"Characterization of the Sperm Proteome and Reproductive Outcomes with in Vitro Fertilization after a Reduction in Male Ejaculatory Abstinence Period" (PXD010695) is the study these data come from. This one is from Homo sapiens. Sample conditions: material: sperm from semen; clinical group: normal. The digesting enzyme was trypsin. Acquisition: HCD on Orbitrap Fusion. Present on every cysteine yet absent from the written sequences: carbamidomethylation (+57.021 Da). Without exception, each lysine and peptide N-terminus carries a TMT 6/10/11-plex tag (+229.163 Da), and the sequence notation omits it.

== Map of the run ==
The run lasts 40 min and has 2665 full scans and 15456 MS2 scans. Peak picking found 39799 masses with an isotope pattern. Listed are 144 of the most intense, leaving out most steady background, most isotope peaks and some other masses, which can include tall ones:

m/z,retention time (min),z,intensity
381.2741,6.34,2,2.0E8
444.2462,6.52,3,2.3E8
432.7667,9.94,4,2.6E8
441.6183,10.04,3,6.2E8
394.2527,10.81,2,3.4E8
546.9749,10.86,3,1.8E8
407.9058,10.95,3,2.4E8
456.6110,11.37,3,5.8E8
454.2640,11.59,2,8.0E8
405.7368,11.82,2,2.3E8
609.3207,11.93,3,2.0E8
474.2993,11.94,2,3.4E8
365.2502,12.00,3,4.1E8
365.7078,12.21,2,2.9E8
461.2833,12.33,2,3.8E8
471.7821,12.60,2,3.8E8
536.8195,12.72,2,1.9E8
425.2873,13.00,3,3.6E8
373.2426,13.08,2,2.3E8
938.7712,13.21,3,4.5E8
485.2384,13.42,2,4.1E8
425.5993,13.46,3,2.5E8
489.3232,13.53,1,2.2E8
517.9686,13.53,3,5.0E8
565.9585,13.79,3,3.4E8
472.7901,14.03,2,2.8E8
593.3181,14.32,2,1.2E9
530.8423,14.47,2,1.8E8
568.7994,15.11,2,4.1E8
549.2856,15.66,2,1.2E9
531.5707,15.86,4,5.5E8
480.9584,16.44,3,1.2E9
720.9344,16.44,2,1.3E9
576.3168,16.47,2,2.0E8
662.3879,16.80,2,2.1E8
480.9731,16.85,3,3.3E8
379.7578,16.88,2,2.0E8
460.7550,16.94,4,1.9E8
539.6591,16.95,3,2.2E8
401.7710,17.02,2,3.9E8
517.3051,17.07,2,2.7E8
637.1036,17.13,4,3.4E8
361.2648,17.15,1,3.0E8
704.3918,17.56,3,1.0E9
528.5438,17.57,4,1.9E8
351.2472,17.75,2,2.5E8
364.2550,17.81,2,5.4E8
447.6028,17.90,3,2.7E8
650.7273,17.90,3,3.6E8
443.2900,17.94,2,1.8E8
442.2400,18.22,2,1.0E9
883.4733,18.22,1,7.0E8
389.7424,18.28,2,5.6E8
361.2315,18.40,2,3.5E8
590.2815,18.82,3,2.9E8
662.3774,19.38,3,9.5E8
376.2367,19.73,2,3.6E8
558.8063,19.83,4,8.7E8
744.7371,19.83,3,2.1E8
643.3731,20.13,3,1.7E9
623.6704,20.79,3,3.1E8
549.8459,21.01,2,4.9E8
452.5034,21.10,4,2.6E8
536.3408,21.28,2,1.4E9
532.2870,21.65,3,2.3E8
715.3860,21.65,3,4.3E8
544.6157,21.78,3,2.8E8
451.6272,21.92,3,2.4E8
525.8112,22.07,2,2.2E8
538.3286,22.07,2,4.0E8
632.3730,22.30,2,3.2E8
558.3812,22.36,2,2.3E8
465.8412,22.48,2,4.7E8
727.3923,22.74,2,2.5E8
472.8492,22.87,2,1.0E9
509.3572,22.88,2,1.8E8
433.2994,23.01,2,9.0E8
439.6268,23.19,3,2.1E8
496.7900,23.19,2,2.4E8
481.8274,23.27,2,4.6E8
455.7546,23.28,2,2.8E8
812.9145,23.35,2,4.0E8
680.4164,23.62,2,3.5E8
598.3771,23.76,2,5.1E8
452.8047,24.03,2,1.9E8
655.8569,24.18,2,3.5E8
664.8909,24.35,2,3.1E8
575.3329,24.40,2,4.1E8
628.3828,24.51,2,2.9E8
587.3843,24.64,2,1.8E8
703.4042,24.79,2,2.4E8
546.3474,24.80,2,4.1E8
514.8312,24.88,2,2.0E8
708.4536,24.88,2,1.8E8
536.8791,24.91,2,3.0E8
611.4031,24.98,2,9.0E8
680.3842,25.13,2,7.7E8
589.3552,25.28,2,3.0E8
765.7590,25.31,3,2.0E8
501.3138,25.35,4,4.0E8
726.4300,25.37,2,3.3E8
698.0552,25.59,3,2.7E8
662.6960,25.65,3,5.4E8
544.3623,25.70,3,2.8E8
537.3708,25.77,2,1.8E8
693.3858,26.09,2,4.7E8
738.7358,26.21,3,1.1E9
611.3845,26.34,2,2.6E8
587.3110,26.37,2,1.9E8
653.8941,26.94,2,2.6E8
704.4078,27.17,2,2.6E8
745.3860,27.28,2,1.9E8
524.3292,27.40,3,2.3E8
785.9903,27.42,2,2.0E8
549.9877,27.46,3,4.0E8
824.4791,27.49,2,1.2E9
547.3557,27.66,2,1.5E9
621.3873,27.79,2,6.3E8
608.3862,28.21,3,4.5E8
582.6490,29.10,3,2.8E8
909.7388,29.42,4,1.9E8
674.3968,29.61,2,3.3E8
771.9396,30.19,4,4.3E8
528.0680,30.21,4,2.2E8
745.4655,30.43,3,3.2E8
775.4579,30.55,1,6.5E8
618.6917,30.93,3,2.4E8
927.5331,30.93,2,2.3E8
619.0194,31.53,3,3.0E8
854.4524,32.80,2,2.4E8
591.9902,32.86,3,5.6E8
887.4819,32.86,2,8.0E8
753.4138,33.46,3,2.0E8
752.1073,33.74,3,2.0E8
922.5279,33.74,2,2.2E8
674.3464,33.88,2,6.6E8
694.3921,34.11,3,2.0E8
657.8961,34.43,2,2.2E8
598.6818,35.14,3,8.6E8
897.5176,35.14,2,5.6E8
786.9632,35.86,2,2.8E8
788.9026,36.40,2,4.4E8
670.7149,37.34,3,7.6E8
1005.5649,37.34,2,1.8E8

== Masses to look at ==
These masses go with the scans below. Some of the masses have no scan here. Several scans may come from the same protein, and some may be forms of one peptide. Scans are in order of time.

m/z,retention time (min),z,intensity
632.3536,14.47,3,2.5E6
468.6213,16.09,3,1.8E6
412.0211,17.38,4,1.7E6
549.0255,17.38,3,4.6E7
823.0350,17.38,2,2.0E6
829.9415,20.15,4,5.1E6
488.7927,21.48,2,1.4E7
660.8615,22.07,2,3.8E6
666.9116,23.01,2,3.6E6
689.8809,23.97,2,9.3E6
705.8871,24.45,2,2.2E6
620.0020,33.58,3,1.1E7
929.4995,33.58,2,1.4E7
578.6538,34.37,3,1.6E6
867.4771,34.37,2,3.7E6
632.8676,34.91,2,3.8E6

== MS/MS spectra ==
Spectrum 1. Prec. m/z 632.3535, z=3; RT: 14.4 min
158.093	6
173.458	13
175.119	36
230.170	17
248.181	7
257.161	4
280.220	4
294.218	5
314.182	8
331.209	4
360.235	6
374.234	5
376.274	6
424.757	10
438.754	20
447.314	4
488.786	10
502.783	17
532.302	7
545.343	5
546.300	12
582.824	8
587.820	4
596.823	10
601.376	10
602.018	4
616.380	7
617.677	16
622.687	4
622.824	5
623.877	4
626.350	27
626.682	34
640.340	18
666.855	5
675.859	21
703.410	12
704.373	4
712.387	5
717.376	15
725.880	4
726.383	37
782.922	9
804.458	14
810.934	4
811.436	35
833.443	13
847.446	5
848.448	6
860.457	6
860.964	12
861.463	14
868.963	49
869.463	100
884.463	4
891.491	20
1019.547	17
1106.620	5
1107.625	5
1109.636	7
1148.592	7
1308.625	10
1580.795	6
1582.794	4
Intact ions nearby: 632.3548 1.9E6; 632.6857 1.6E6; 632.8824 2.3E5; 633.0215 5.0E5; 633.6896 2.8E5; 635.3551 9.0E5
Proposed sequence: KCEQSTSATLGVR
Confidence in the match: 0.99
Protein: Inositol hexakisphosphate kinase 1 (IP6K1, Q92551)
Identified fragments: 175.12 is y1, 331.21 is y3, 545.34 is y5, 616.38 is y6, 703.41 is y7, 804.46 is y8, 891.49 is y9, 1019.55 is y10, 1148.59 is y11, 1308.63 is y12, 294.22 is b1²⁺, 374.23 is b2²⁺, 438.75 is b3²⁺, 502.78 is b4²⁺, 546.30 is b5²⁺, 596.82 is b6²⁺, 640.34 is b7²⁺, 675.86 is b8²⁺, 726.38 is b9²⁺, 782.92 is b10²⁺, 811.44 is b11²⁺, 860.96 is b12²⁺, 158.09 is y1-NH3, 257.16 is y2-NH3, 314.18 is y3-NH3, 587.82 is b6-H2O²⁺, 666.86 is b8-H2O²⁺, 717.38 is b9-H2O²⁺, 626.35 is p-H2O³⁺, 626.68 is p-NH3³⁺, 230.17 is cleaved tag, 861.46 is b12²⁺ iso1

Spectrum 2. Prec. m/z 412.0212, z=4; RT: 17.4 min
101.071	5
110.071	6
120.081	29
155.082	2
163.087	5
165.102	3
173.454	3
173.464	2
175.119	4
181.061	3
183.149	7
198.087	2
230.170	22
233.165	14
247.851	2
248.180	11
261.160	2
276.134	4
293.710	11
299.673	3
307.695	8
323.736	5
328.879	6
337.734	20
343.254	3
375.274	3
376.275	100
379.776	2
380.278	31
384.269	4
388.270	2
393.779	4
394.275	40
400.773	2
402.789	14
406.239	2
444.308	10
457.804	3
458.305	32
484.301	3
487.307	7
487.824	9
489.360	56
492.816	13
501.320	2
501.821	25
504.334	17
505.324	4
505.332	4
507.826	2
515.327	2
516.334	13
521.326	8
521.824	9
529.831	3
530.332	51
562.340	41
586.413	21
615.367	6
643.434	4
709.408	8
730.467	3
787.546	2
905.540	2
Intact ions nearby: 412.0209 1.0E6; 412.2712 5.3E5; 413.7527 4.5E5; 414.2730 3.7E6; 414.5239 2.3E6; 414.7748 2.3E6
Proposed sequence: KSIQSGPLK
Confidence in the match: 0.99
Protein: MICOS complex subunit MIC60 (IMMT, Q16891)
Identified fragments: 376.28 is y1, 489.36 is y2, 586.41 is y3, 293.71 is y3²⁺, 643.43 is y4, 730.47 is y5, 337.73 is b2²⁺, 787.55 is b3, 394.28 is b3²⁺, 458.31 is b4²⁺, 501.82 is b5²⁺, 530.33 is b6²⁺, 492.82 is b5-H2O²⁺, 521.33 is b6-H2O²⁺, 521.82 is b6-NH3²⁺, 155.08 is internal GP, 101.07 is Q immonium, 230.17 is cleaved tag

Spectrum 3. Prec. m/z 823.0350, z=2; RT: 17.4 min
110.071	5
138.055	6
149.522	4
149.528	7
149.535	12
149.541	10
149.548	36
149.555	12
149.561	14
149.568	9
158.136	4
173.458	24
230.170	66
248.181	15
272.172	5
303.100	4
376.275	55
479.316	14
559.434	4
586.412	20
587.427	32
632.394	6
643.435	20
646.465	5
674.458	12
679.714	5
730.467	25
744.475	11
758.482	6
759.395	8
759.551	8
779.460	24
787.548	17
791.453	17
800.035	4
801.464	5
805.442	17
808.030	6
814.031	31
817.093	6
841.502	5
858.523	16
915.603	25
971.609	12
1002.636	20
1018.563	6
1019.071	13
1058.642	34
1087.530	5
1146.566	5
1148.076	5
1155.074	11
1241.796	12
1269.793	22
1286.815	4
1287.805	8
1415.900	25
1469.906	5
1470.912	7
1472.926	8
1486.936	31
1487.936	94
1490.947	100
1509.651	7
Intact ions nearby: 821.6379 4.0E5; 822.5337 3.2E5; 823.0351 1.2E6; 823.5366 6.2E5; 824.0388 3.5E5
The same neutral mass as scan 2, in a different charge state and at about the same time. Recurring here: scan 2's b3, y1, y3, y4 and y5.
Proposed sequence: KSIQSGPLK
Confidence in the match: 0.99
Protein: MICOS complex subunit MIC60 (IMMT, Q16891)
Identified fragments: 376.28 is y1, 586.41 is y3, 643.44 is y4, 730.47 is y5, 858.52 is y6, 971.61 is y7, 1058.64 is y8, 587.43 is b1, 674.46 is b2, 787.55 is b3, 915.60 is b4, 1002.64 is b5, 1269.79 is b8, 841.50 is y6-NH3, 559.43 is a1, 646.47 is a2, 759.55 is a3, 1241.80 is a8, 814.03 is p-H2O²⁺, 230.17 is cleaved tag

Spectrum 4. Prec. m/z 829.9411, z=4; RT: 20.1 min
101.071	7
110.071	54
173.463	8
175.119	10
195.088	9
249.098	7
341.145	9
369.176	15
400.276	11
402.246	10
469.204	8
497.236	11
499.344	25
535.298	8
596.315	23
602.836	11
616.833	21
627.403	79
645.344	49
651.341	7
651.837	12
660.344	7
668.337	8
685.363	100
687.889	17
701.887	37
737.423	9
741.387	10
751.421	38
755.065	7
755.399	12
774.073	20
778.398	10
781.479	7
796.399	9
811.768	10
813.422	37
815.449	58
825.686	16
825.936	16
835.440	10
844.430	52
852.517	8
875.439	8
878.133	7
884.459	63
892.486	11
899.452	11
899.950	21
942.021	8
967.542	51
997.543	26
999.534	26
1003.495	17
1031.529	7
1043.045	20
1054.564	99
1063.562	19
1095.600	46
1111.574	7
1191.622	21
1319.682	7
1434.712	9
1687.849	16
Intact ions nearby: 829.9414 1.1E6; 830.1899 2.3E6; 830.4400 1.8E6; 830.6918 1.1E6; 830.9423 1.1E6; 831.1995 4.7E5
Proposed sequence: GLVQPGADQHGLVQPGVDQHGLAQPGEVQR
Confidence in the match: 0.99
Protein: Glutamine-rich protein 2 (QRICH2, Q9H0J4)
Identified fragments: 175.12 is y1, 402.25 is y3, 685.36 is y6, 813.42 is y7, 884.46 is y8, 997.54 is y9, 1054.56 is y10, 1191.62 is y11, 596.32 is y11²⁺, 1319.68 is y12, 660.34 is y12²⁺, 1434.71 is y13, 1687.85 is y16, 844.43 is y16²⁺, 1043.05 is y20²⁺, 1111.57 is y21²⁺, 741.39 is y21³⁺, 400.28 is b2, 499.34 is b3, 627.40 is b4, 781.48 is b6, 852.52 is b7, 967.54 is b8, 1095.60 is b9, 616.83 is b10²⁺, 645.34 is b11²⁺, 701.89 is b12²⁺, 751.42 is b13²⁺, 815.45 is b14²⁺, 892.49 is b16²⁺, 942.02 is b17²⁺, 999.53 is b18²⁺, 1063.56 is b19²⁺, 755.07 is b20³⁺, 774.07 is b21³⁺, 811.77 is b22³⁺, 835.44 is b23³⁺, 878.13 is b24³⁺, 668.34 is y6-NH3, 796.40 is y7-NH3, 651.34 is y12-H2O²⁺, 651.84 is y12-NH3²⁺, 899.45 is y17-H2O²⁺, 899.95 is y17-NH3²⁺, 825.69 is p-NH3⁴⁺, 195.09 is internal HG, 341.15 is internal PGAD, 369.18 is internal PGVD, 469.20 is internal PGADQ, 497.24 is internal PGVDQ, 101.07 is Q immonium, 110.07 is H immonium, 755.40 is b20³⁺ iso1, 825.94 is p-NH3⁴⁺ iso1

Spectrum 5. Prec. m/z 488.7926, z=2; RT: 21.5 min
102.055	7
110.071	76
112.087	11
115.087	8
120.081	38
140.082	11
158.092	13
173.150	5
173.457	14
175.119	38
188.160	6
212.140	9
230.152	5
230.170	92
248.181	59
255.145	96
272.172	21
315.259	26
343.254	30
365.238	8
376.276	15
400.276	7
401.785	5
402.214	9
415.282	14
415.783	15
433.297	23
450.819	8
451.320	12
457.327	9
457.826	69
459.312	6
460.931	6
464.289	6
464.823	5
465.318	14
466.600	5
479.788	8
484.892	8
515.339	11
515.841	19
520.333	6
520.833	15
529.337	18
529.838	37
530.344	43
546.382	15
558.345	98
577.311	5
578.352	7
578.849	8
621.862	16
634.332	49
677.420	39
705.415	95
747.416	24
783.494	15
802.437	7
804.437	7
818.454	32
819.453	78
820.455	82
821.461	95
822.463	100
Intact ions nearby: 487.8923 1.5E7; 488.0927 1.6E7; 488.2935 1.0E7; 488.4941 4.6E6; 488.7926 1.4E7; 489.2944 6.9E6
Proposed sequence: LGSAFPR
Confidence in the match: 0.95
Protein: Glutamine-rich protein 2 (QRICH2, Q9H0J4)
Identified fragments: 175.12 is y1, 272.17 is y2, 577.31 is y5, 634.33 is y6, 343.25 is b1, 400.28 is b2, 558.35 is b4, 705.42 is b5, 158.09 is y1-NH3, 255.15 is y2-NH3, 402.21 is y3-NH3, 315.26 is a1, 459.31 is a3, 677.42 is a5, 479.79 is p-H2O²⁺, 112.09 is R-NH3 immonium, 120.08 is F immonium, 230.17 is cleaved tag

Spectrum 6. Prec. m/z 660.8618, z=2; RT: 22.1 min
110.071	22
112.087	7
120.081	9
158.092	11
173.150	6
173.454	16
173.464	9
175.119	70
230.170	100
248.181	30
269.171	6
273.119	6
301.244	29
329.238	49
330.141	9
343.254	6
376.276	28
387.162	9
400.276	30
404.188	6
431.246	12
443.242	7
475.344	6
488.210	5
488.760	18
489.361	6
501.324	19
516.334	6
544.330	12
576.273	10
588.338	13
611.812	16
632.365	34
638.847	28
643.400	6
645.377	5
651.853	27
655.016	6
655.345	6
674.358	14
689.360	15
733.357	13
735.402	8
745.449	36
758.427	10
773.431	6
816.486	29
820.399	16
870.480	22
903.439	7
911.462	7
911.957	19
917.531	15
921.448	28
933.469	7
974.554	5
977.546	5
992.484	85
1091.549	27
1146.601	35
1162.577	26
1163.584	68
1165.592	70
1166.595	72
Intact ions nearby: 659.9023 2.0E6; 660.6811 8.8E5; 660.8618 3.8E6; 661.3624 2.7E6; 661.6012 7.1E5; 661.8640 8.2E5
Proposed sequence: VATMLATGGN[Deamidated]R
Confidence in the match: 0.99
Protein: Growth hormone-inducible transmembrane protein (GHITM, Q9H3K2)
Identified fragments: 175.12 is y1, 404.19 is y4, 576.27 is y6, 689.36 is y7, 820.40 is y8, 921.45 is y9, 992.48 is y10, 329.24 is b1, 400.28 is b2, 501.32 is b3, 632.37 is b4, 745.45 is b5, 816.49 is b6, 917.53 is b7, 974.55 is b8, 1146.60 is b10, 158.09 is y1-NH3, 273.12 is y2-NH3, 330.14 is y3-NH3, 387.16 is y4-NH3, 488.21 is y5-NH3, 903.44 is y9-H2O, 301.24 is a1, 651.85 is p-H2O²⁺, 112.09 is R-NH3 immonium, 230.17 is cleaved tag

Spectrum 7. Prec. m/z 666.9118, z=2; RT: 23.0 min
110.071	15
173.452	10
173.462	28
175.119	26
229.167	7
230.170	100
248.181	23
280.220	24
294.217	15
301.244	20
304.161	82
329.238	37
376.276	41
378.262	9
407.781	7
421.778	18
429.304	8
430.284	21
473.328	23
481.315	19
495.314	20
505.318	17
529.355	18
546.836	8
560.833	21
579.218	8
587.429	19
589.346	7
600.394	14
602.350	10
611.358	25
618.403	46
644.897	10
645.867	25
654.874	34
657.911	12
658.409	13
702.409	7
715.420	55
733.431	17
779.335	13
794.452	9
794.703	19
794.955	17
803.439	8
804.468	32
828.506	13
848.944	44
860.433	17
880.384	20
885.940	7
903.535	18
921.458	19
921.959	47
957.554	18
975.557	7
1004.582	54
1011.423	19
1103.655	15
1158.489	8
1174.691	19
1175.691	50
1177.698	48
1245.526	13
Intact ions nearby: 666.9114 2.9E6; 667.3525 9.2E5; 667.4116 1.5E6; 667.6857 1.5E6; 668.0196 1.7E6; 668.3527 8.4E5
Proposed sequence: VTVADIEK
Confidence in the match: 0.99
Protein: Glutamine-rich protein 2 (QRICH2, Q9H0J4)
Identified fragments: 376.28 is y1, 505.32 is y2, 618.40 is y3, 733.43 is y4, 804.47 is y5, 903.54 is y6, 1004.58 is y7, 329.24 is b1, 430.28 is b2, 529.36 is b3, 600.39 is b4, 715.42 is b5, 828.51 is b6, 957.55 is b7, 301.24 is a1, 657.91 is p-H2O²⁺, 230.17 is cleaved tag, 658.41 is p-H2O²⁺ iso1
Likely also present: KPASFMTSICDER, charge 3, m/z 667.35; its peaks: 175.12 is y1, 304.16 is y2, 579.22 is y4, 779.34 is y6, 880.38 is y7, 1011.42 is y8, 1158.49 is y9, 1245.53 is y10

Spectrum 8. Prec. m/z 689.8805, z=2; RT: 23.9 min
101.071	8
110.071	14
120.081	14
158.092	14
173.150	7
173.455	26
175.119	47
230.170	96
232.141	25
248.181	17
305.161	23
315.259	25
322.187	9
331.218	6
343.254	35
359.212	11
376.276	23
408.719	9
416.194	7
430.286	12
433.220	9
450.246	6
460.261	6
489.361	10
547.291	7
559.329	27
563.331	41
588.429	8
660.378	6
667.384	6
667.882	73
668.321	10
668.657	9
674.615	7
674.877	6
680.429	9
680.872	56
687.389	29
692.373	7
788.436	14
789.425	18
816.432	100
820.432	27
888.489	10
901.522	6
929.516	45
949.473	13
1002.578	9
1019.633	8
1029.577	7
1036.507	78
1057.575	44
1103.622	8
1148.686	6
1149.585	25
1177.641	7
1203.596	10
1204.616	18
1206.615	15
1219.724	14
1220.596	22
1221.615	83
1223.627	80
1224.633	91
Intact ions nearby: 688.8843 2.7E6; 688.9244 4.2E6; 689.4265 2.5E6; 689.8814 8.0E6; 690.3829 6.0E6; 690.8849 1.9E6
Proposed sequence: LSEQELQFR
Confidence in the match: 0.99
Protein: MICOS complex subunit MIC60 (IMMT, Q16891)
Identified fragments: 175.12 is y1, 322.19 is y2, 450.25 is y3, 563.33 is y4, 692.37 is y5, 820.43 is y6, 949.47 is y7, 1036.51 is y8, 343.25 is b1, 430.29 is b2, 559.33 is b3, 687.39 is b4, 816.43 is b5, 929.52 is b6, 1057.58 is b7, 158.09 is y1-NH3, 305.16 is y2-NH3, 433.22 is y3-NH3, 315.26 is a1, 788.44 is a5, 901.52 is a6, 1029.58 is a7, 680.87 is p-H2O²⁺, 101.07 is Q immonium, 120.08 is F immonium, 230.17 is cleaved tag
Likely also present: ETSLEVLK, charge 2, m/z 688.92; its peaks: 376.28 is y1, 460.26 is b2, 489.36 is y2, 547.29 is b3, 588.43 is y3, 660.38 is b4, 789.43 is b5, 888.49 is b6

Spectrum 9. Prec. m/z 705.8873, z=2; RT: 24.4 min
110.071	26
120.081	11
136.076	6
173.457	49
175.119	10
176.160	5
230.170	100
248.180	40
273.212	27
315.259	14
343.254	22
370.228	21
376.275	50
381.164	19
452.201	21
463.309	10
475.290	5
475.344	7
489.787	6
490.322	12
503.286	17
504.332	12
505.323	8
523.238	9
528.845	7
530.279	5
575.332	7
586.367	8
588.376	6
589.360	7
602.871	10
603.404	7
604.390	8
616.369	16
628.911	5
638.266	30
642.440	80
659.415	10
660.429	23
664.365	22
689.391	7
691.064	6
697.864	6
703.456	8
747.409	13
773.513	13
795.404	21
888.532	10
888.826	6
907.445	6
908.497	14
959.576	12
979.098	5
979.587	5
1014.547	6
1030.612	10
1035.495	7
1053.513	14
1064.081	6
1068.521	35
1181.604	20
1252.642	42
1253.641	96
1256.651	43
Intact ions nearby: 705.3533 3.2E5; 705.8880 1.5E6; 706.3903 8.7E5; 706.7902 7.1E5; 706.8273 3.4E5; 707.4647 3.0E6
Proposed sequence: LCLMCQK
Confidence in the match: 0.99
Protein: RING finger protein 214 (RNF214, Q8ND24)
Identified fragments: 376.28 is y1, 504.33 is y2, 664.37 is y3, 795.40 is y4, 908.50 is y5, 1068.52 is y6, 343.25 is b1, 503.29 is b2, 616.37 is b3, 747.41 is b4, 907.45 is b5, 1035.50 is b6, 315.26 is a1, 475.29 is a2, 588.38 is a3, 230.17 is cleaved tag

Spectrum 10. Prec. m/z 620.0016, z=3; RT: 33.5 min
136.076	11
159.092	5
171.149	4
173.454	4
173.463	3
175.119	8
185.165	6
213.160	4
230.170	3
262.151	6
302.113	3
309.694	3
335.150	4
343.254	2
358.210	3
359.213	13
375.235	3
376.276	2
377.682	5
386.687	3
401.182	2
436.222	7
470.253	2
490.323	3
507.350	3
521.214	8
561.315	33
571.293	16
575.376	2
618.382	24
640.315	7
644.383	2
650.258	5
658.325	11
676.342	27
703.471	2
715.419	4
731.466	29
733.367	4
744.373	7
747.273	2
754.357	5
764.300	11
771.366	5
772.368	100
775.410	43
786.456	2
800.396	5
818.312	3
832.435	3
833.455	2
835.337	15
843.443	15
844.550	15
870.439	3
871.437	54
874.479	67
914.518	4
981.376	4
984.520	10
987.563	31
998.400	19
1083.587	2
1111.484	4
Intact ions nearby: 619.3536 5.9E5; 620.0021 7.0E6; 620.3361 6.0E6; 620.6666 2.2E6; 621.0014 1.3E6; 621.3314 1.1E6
Proposed sequence: EPDSNVIVVDWLSR
Confidence in the match: 0.99
Protein: Lipoprotein lipase (LPL, P06858)
Identified fragments: 175.12 is y1, 262.15 is y2, 375.24 is y3, 561.32 is y4, 676.34 is y5, 775.41 is y6, 874.48 is y7, 987.56 is y8, 359.21 is b1, 571.29 is b3, 658.33 is b4, 772.37 is b5, 871.44 is b6, 984.52 is b7, 1083.59 is b8, 358.21 is y3-NH3, 640.32 is b4-H2O, 754.36 is b5-H2O, 744.37 is a5, 843.44 is a6, 185.17 is internal VI-CO, 213.16 is internal VI, 302.11 is internal DW, 401.18 is internal VDW, 159.09 is W immonium, 230.17 is cleaved tag

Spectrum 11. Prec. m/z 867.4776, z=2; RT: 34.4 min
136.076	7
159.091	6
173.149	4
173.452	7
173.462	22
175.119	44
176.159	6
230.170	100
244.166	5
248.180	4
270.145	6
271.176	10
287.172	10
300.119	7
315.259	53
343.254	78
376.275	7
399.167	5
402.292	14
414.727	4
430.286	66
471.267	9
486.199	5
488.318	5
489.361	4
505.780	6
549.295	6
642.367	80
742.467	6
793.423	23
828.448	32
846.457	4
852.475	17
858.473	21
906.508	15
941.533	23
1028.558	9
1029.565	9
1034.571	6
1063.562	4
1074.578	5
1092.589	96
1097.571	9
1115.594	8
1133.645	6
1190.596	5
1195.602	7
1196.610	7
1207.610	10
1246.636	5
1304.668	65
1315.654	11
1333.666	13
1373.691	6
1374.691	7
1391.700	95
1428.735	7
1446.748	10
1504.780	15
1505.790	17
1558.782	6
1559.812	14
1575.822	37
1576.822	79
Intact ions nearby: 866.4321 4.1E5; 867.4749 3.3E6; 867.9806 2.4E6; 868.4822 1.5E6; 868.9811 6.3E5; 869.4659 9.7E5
Proposed sequence: ISPDWISSMSIIR
Confidence in the match: 0.99
Protein: WD repeat-containing protein 7 (WDR7, Q9Y4E6)
Identified fragments: 175.12 is y1, 488.32 is y4, 793.42 is y7, 906.51 is y8, 1092.59 is y9, 1207.61 is y10, 1304.67 is y11, 1391.70 is y12, 343.25 is b1, 430.29 is b2, 642.37 is b4, 828.45 is b5, 941.53 is b6, 1028.56 is b7, 1115.59 is b8, 1246.64 is b9, 1333.67 is b10, 1446.75 is b11, 271.18 is y2-NH3, 1074.58 is y9-H2O, 1190.60 is y10-NH3, 1373.69 is y12-H2O, 1315.65 is b10-H2O, 1428.74 is b11-H2O, 315.26 is a1, 402.29 is a2, 858.47 is p-H2O²⁺, 300.12 is internal SPD, 399.17 is internal PDW, 486.20 is internal SPDW, 159.09 is W immonium, 230.17 is cleaved tag, 1029.57 is b7 iso1, 1374.69 is y12-H2O iso1

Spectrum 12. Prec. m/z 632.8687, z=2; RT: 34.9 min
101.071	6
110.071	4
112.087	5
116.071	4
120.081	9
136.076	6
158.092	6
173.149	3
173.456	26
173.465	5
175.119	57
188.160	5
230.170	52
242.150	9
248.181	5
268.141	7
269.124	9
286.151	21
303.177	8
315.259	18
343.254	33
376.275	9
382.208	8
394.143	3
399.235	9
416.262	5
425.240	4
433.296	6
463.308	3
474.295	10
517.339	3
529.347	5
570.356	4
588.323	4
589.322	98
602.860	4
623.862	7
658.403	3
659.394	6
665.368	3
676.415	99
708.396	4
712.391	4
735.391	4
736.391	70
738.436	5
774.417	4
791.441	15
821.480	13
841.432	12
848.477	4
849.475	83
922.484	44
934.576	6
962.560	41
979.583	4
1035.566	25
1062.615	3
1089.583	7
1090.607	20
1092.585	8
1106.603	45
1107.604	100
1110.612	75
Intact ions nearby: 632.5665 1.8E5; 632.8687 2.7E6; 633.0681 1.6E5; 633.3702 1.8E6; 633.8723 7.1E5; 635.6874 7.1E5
Proposed sequence: LMDFLLQR
Confidence in the match: 0.99
Protein: Regulator of MON1-CCZ1 complex (RMC1, Q96DM3)
Identified fragments: 175.12 is y1, 303.18 is y2, 416.26 is y3, 529.35 is y4, 676.42 is y5, 791.44 is y6, 922.48 is y7, 343.25 is b1, 474.30 is b2, 589.32 is b3, 736.39 is b4, 849.48 is b5, 962.56 is b6, 158.09 is y1-NH3, 286.15 is y2-NH3, 399.24 is y3-NH3, 659.39 is y5-NH3, 774.42 is y6-NH3, 315.26 is a1, 708.40 is a4, 821.48 is a5, 623.86 is p-H2O²⁺, 242.15 is internal LQ, 394.14 is internal MDF, 101.07 is Q immonium, 112.09 is R-NH3 immonium, 120.08 is F immonium, 230.17 is cleaved tag

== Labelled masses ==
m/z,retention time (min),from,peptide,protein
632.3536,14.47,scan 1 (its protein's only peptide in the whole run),KCEQSTSATLGVR,IP6K1 (rests on one peptide)
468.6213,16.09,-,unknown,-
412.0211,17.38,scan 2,KSIQSGPLK,IMMT
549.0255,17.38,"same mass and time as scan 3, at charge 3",KSIQSGPLK,IMMT
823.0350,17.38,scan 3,KSIQSGPLK,IMMT
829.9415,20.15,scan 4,GLVQPGADQHGLVQPGVDQHGLAQPGEVQR,QRICH2
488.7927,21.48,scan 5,LGSAFPR,QRICH2
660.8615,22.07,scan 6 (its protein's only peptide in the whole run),VATMLATGGN[Deamidated]R,GHITM (rests on one peptide)
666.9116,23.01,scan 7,VTVADIEK,QRICH2
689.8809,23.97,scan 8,LSEQELQFR,IMMT
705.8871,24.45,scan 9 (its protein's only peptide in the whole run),LCLMCQK,RNF214 (rests on one peptide)
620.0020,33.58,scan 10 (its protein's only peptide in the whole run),EPDSNVIVVDWLSR,LPL (rests on one peptide)
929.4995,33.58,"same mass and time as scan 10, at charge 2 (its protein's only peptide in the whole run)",EPDSNVIVVDWLSR,LPL (rests on one peptide)
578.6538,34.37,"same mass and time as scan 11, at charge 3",ISPDWISSMSIIR,WDR7
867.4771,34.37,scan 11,ISPDWISSMSIIR,WDR7
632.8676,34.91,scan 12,LMDFLLQR,RMC1

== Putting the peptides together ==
- Scans 2, 3 and 8: 2 peptides of MICOS complex subunit MIC60 (IMMT, Q16891). These scans cover residues 102-110 and 517-525 of its 758 residues.
- Scans 4, 5 and 7: 3 peptides of Glutamine-rich protein 2 (QRICH2, Q9H0J4). These scans cover residues 594-623, 1134-1141 and 1476-1482 of its 1663 residues.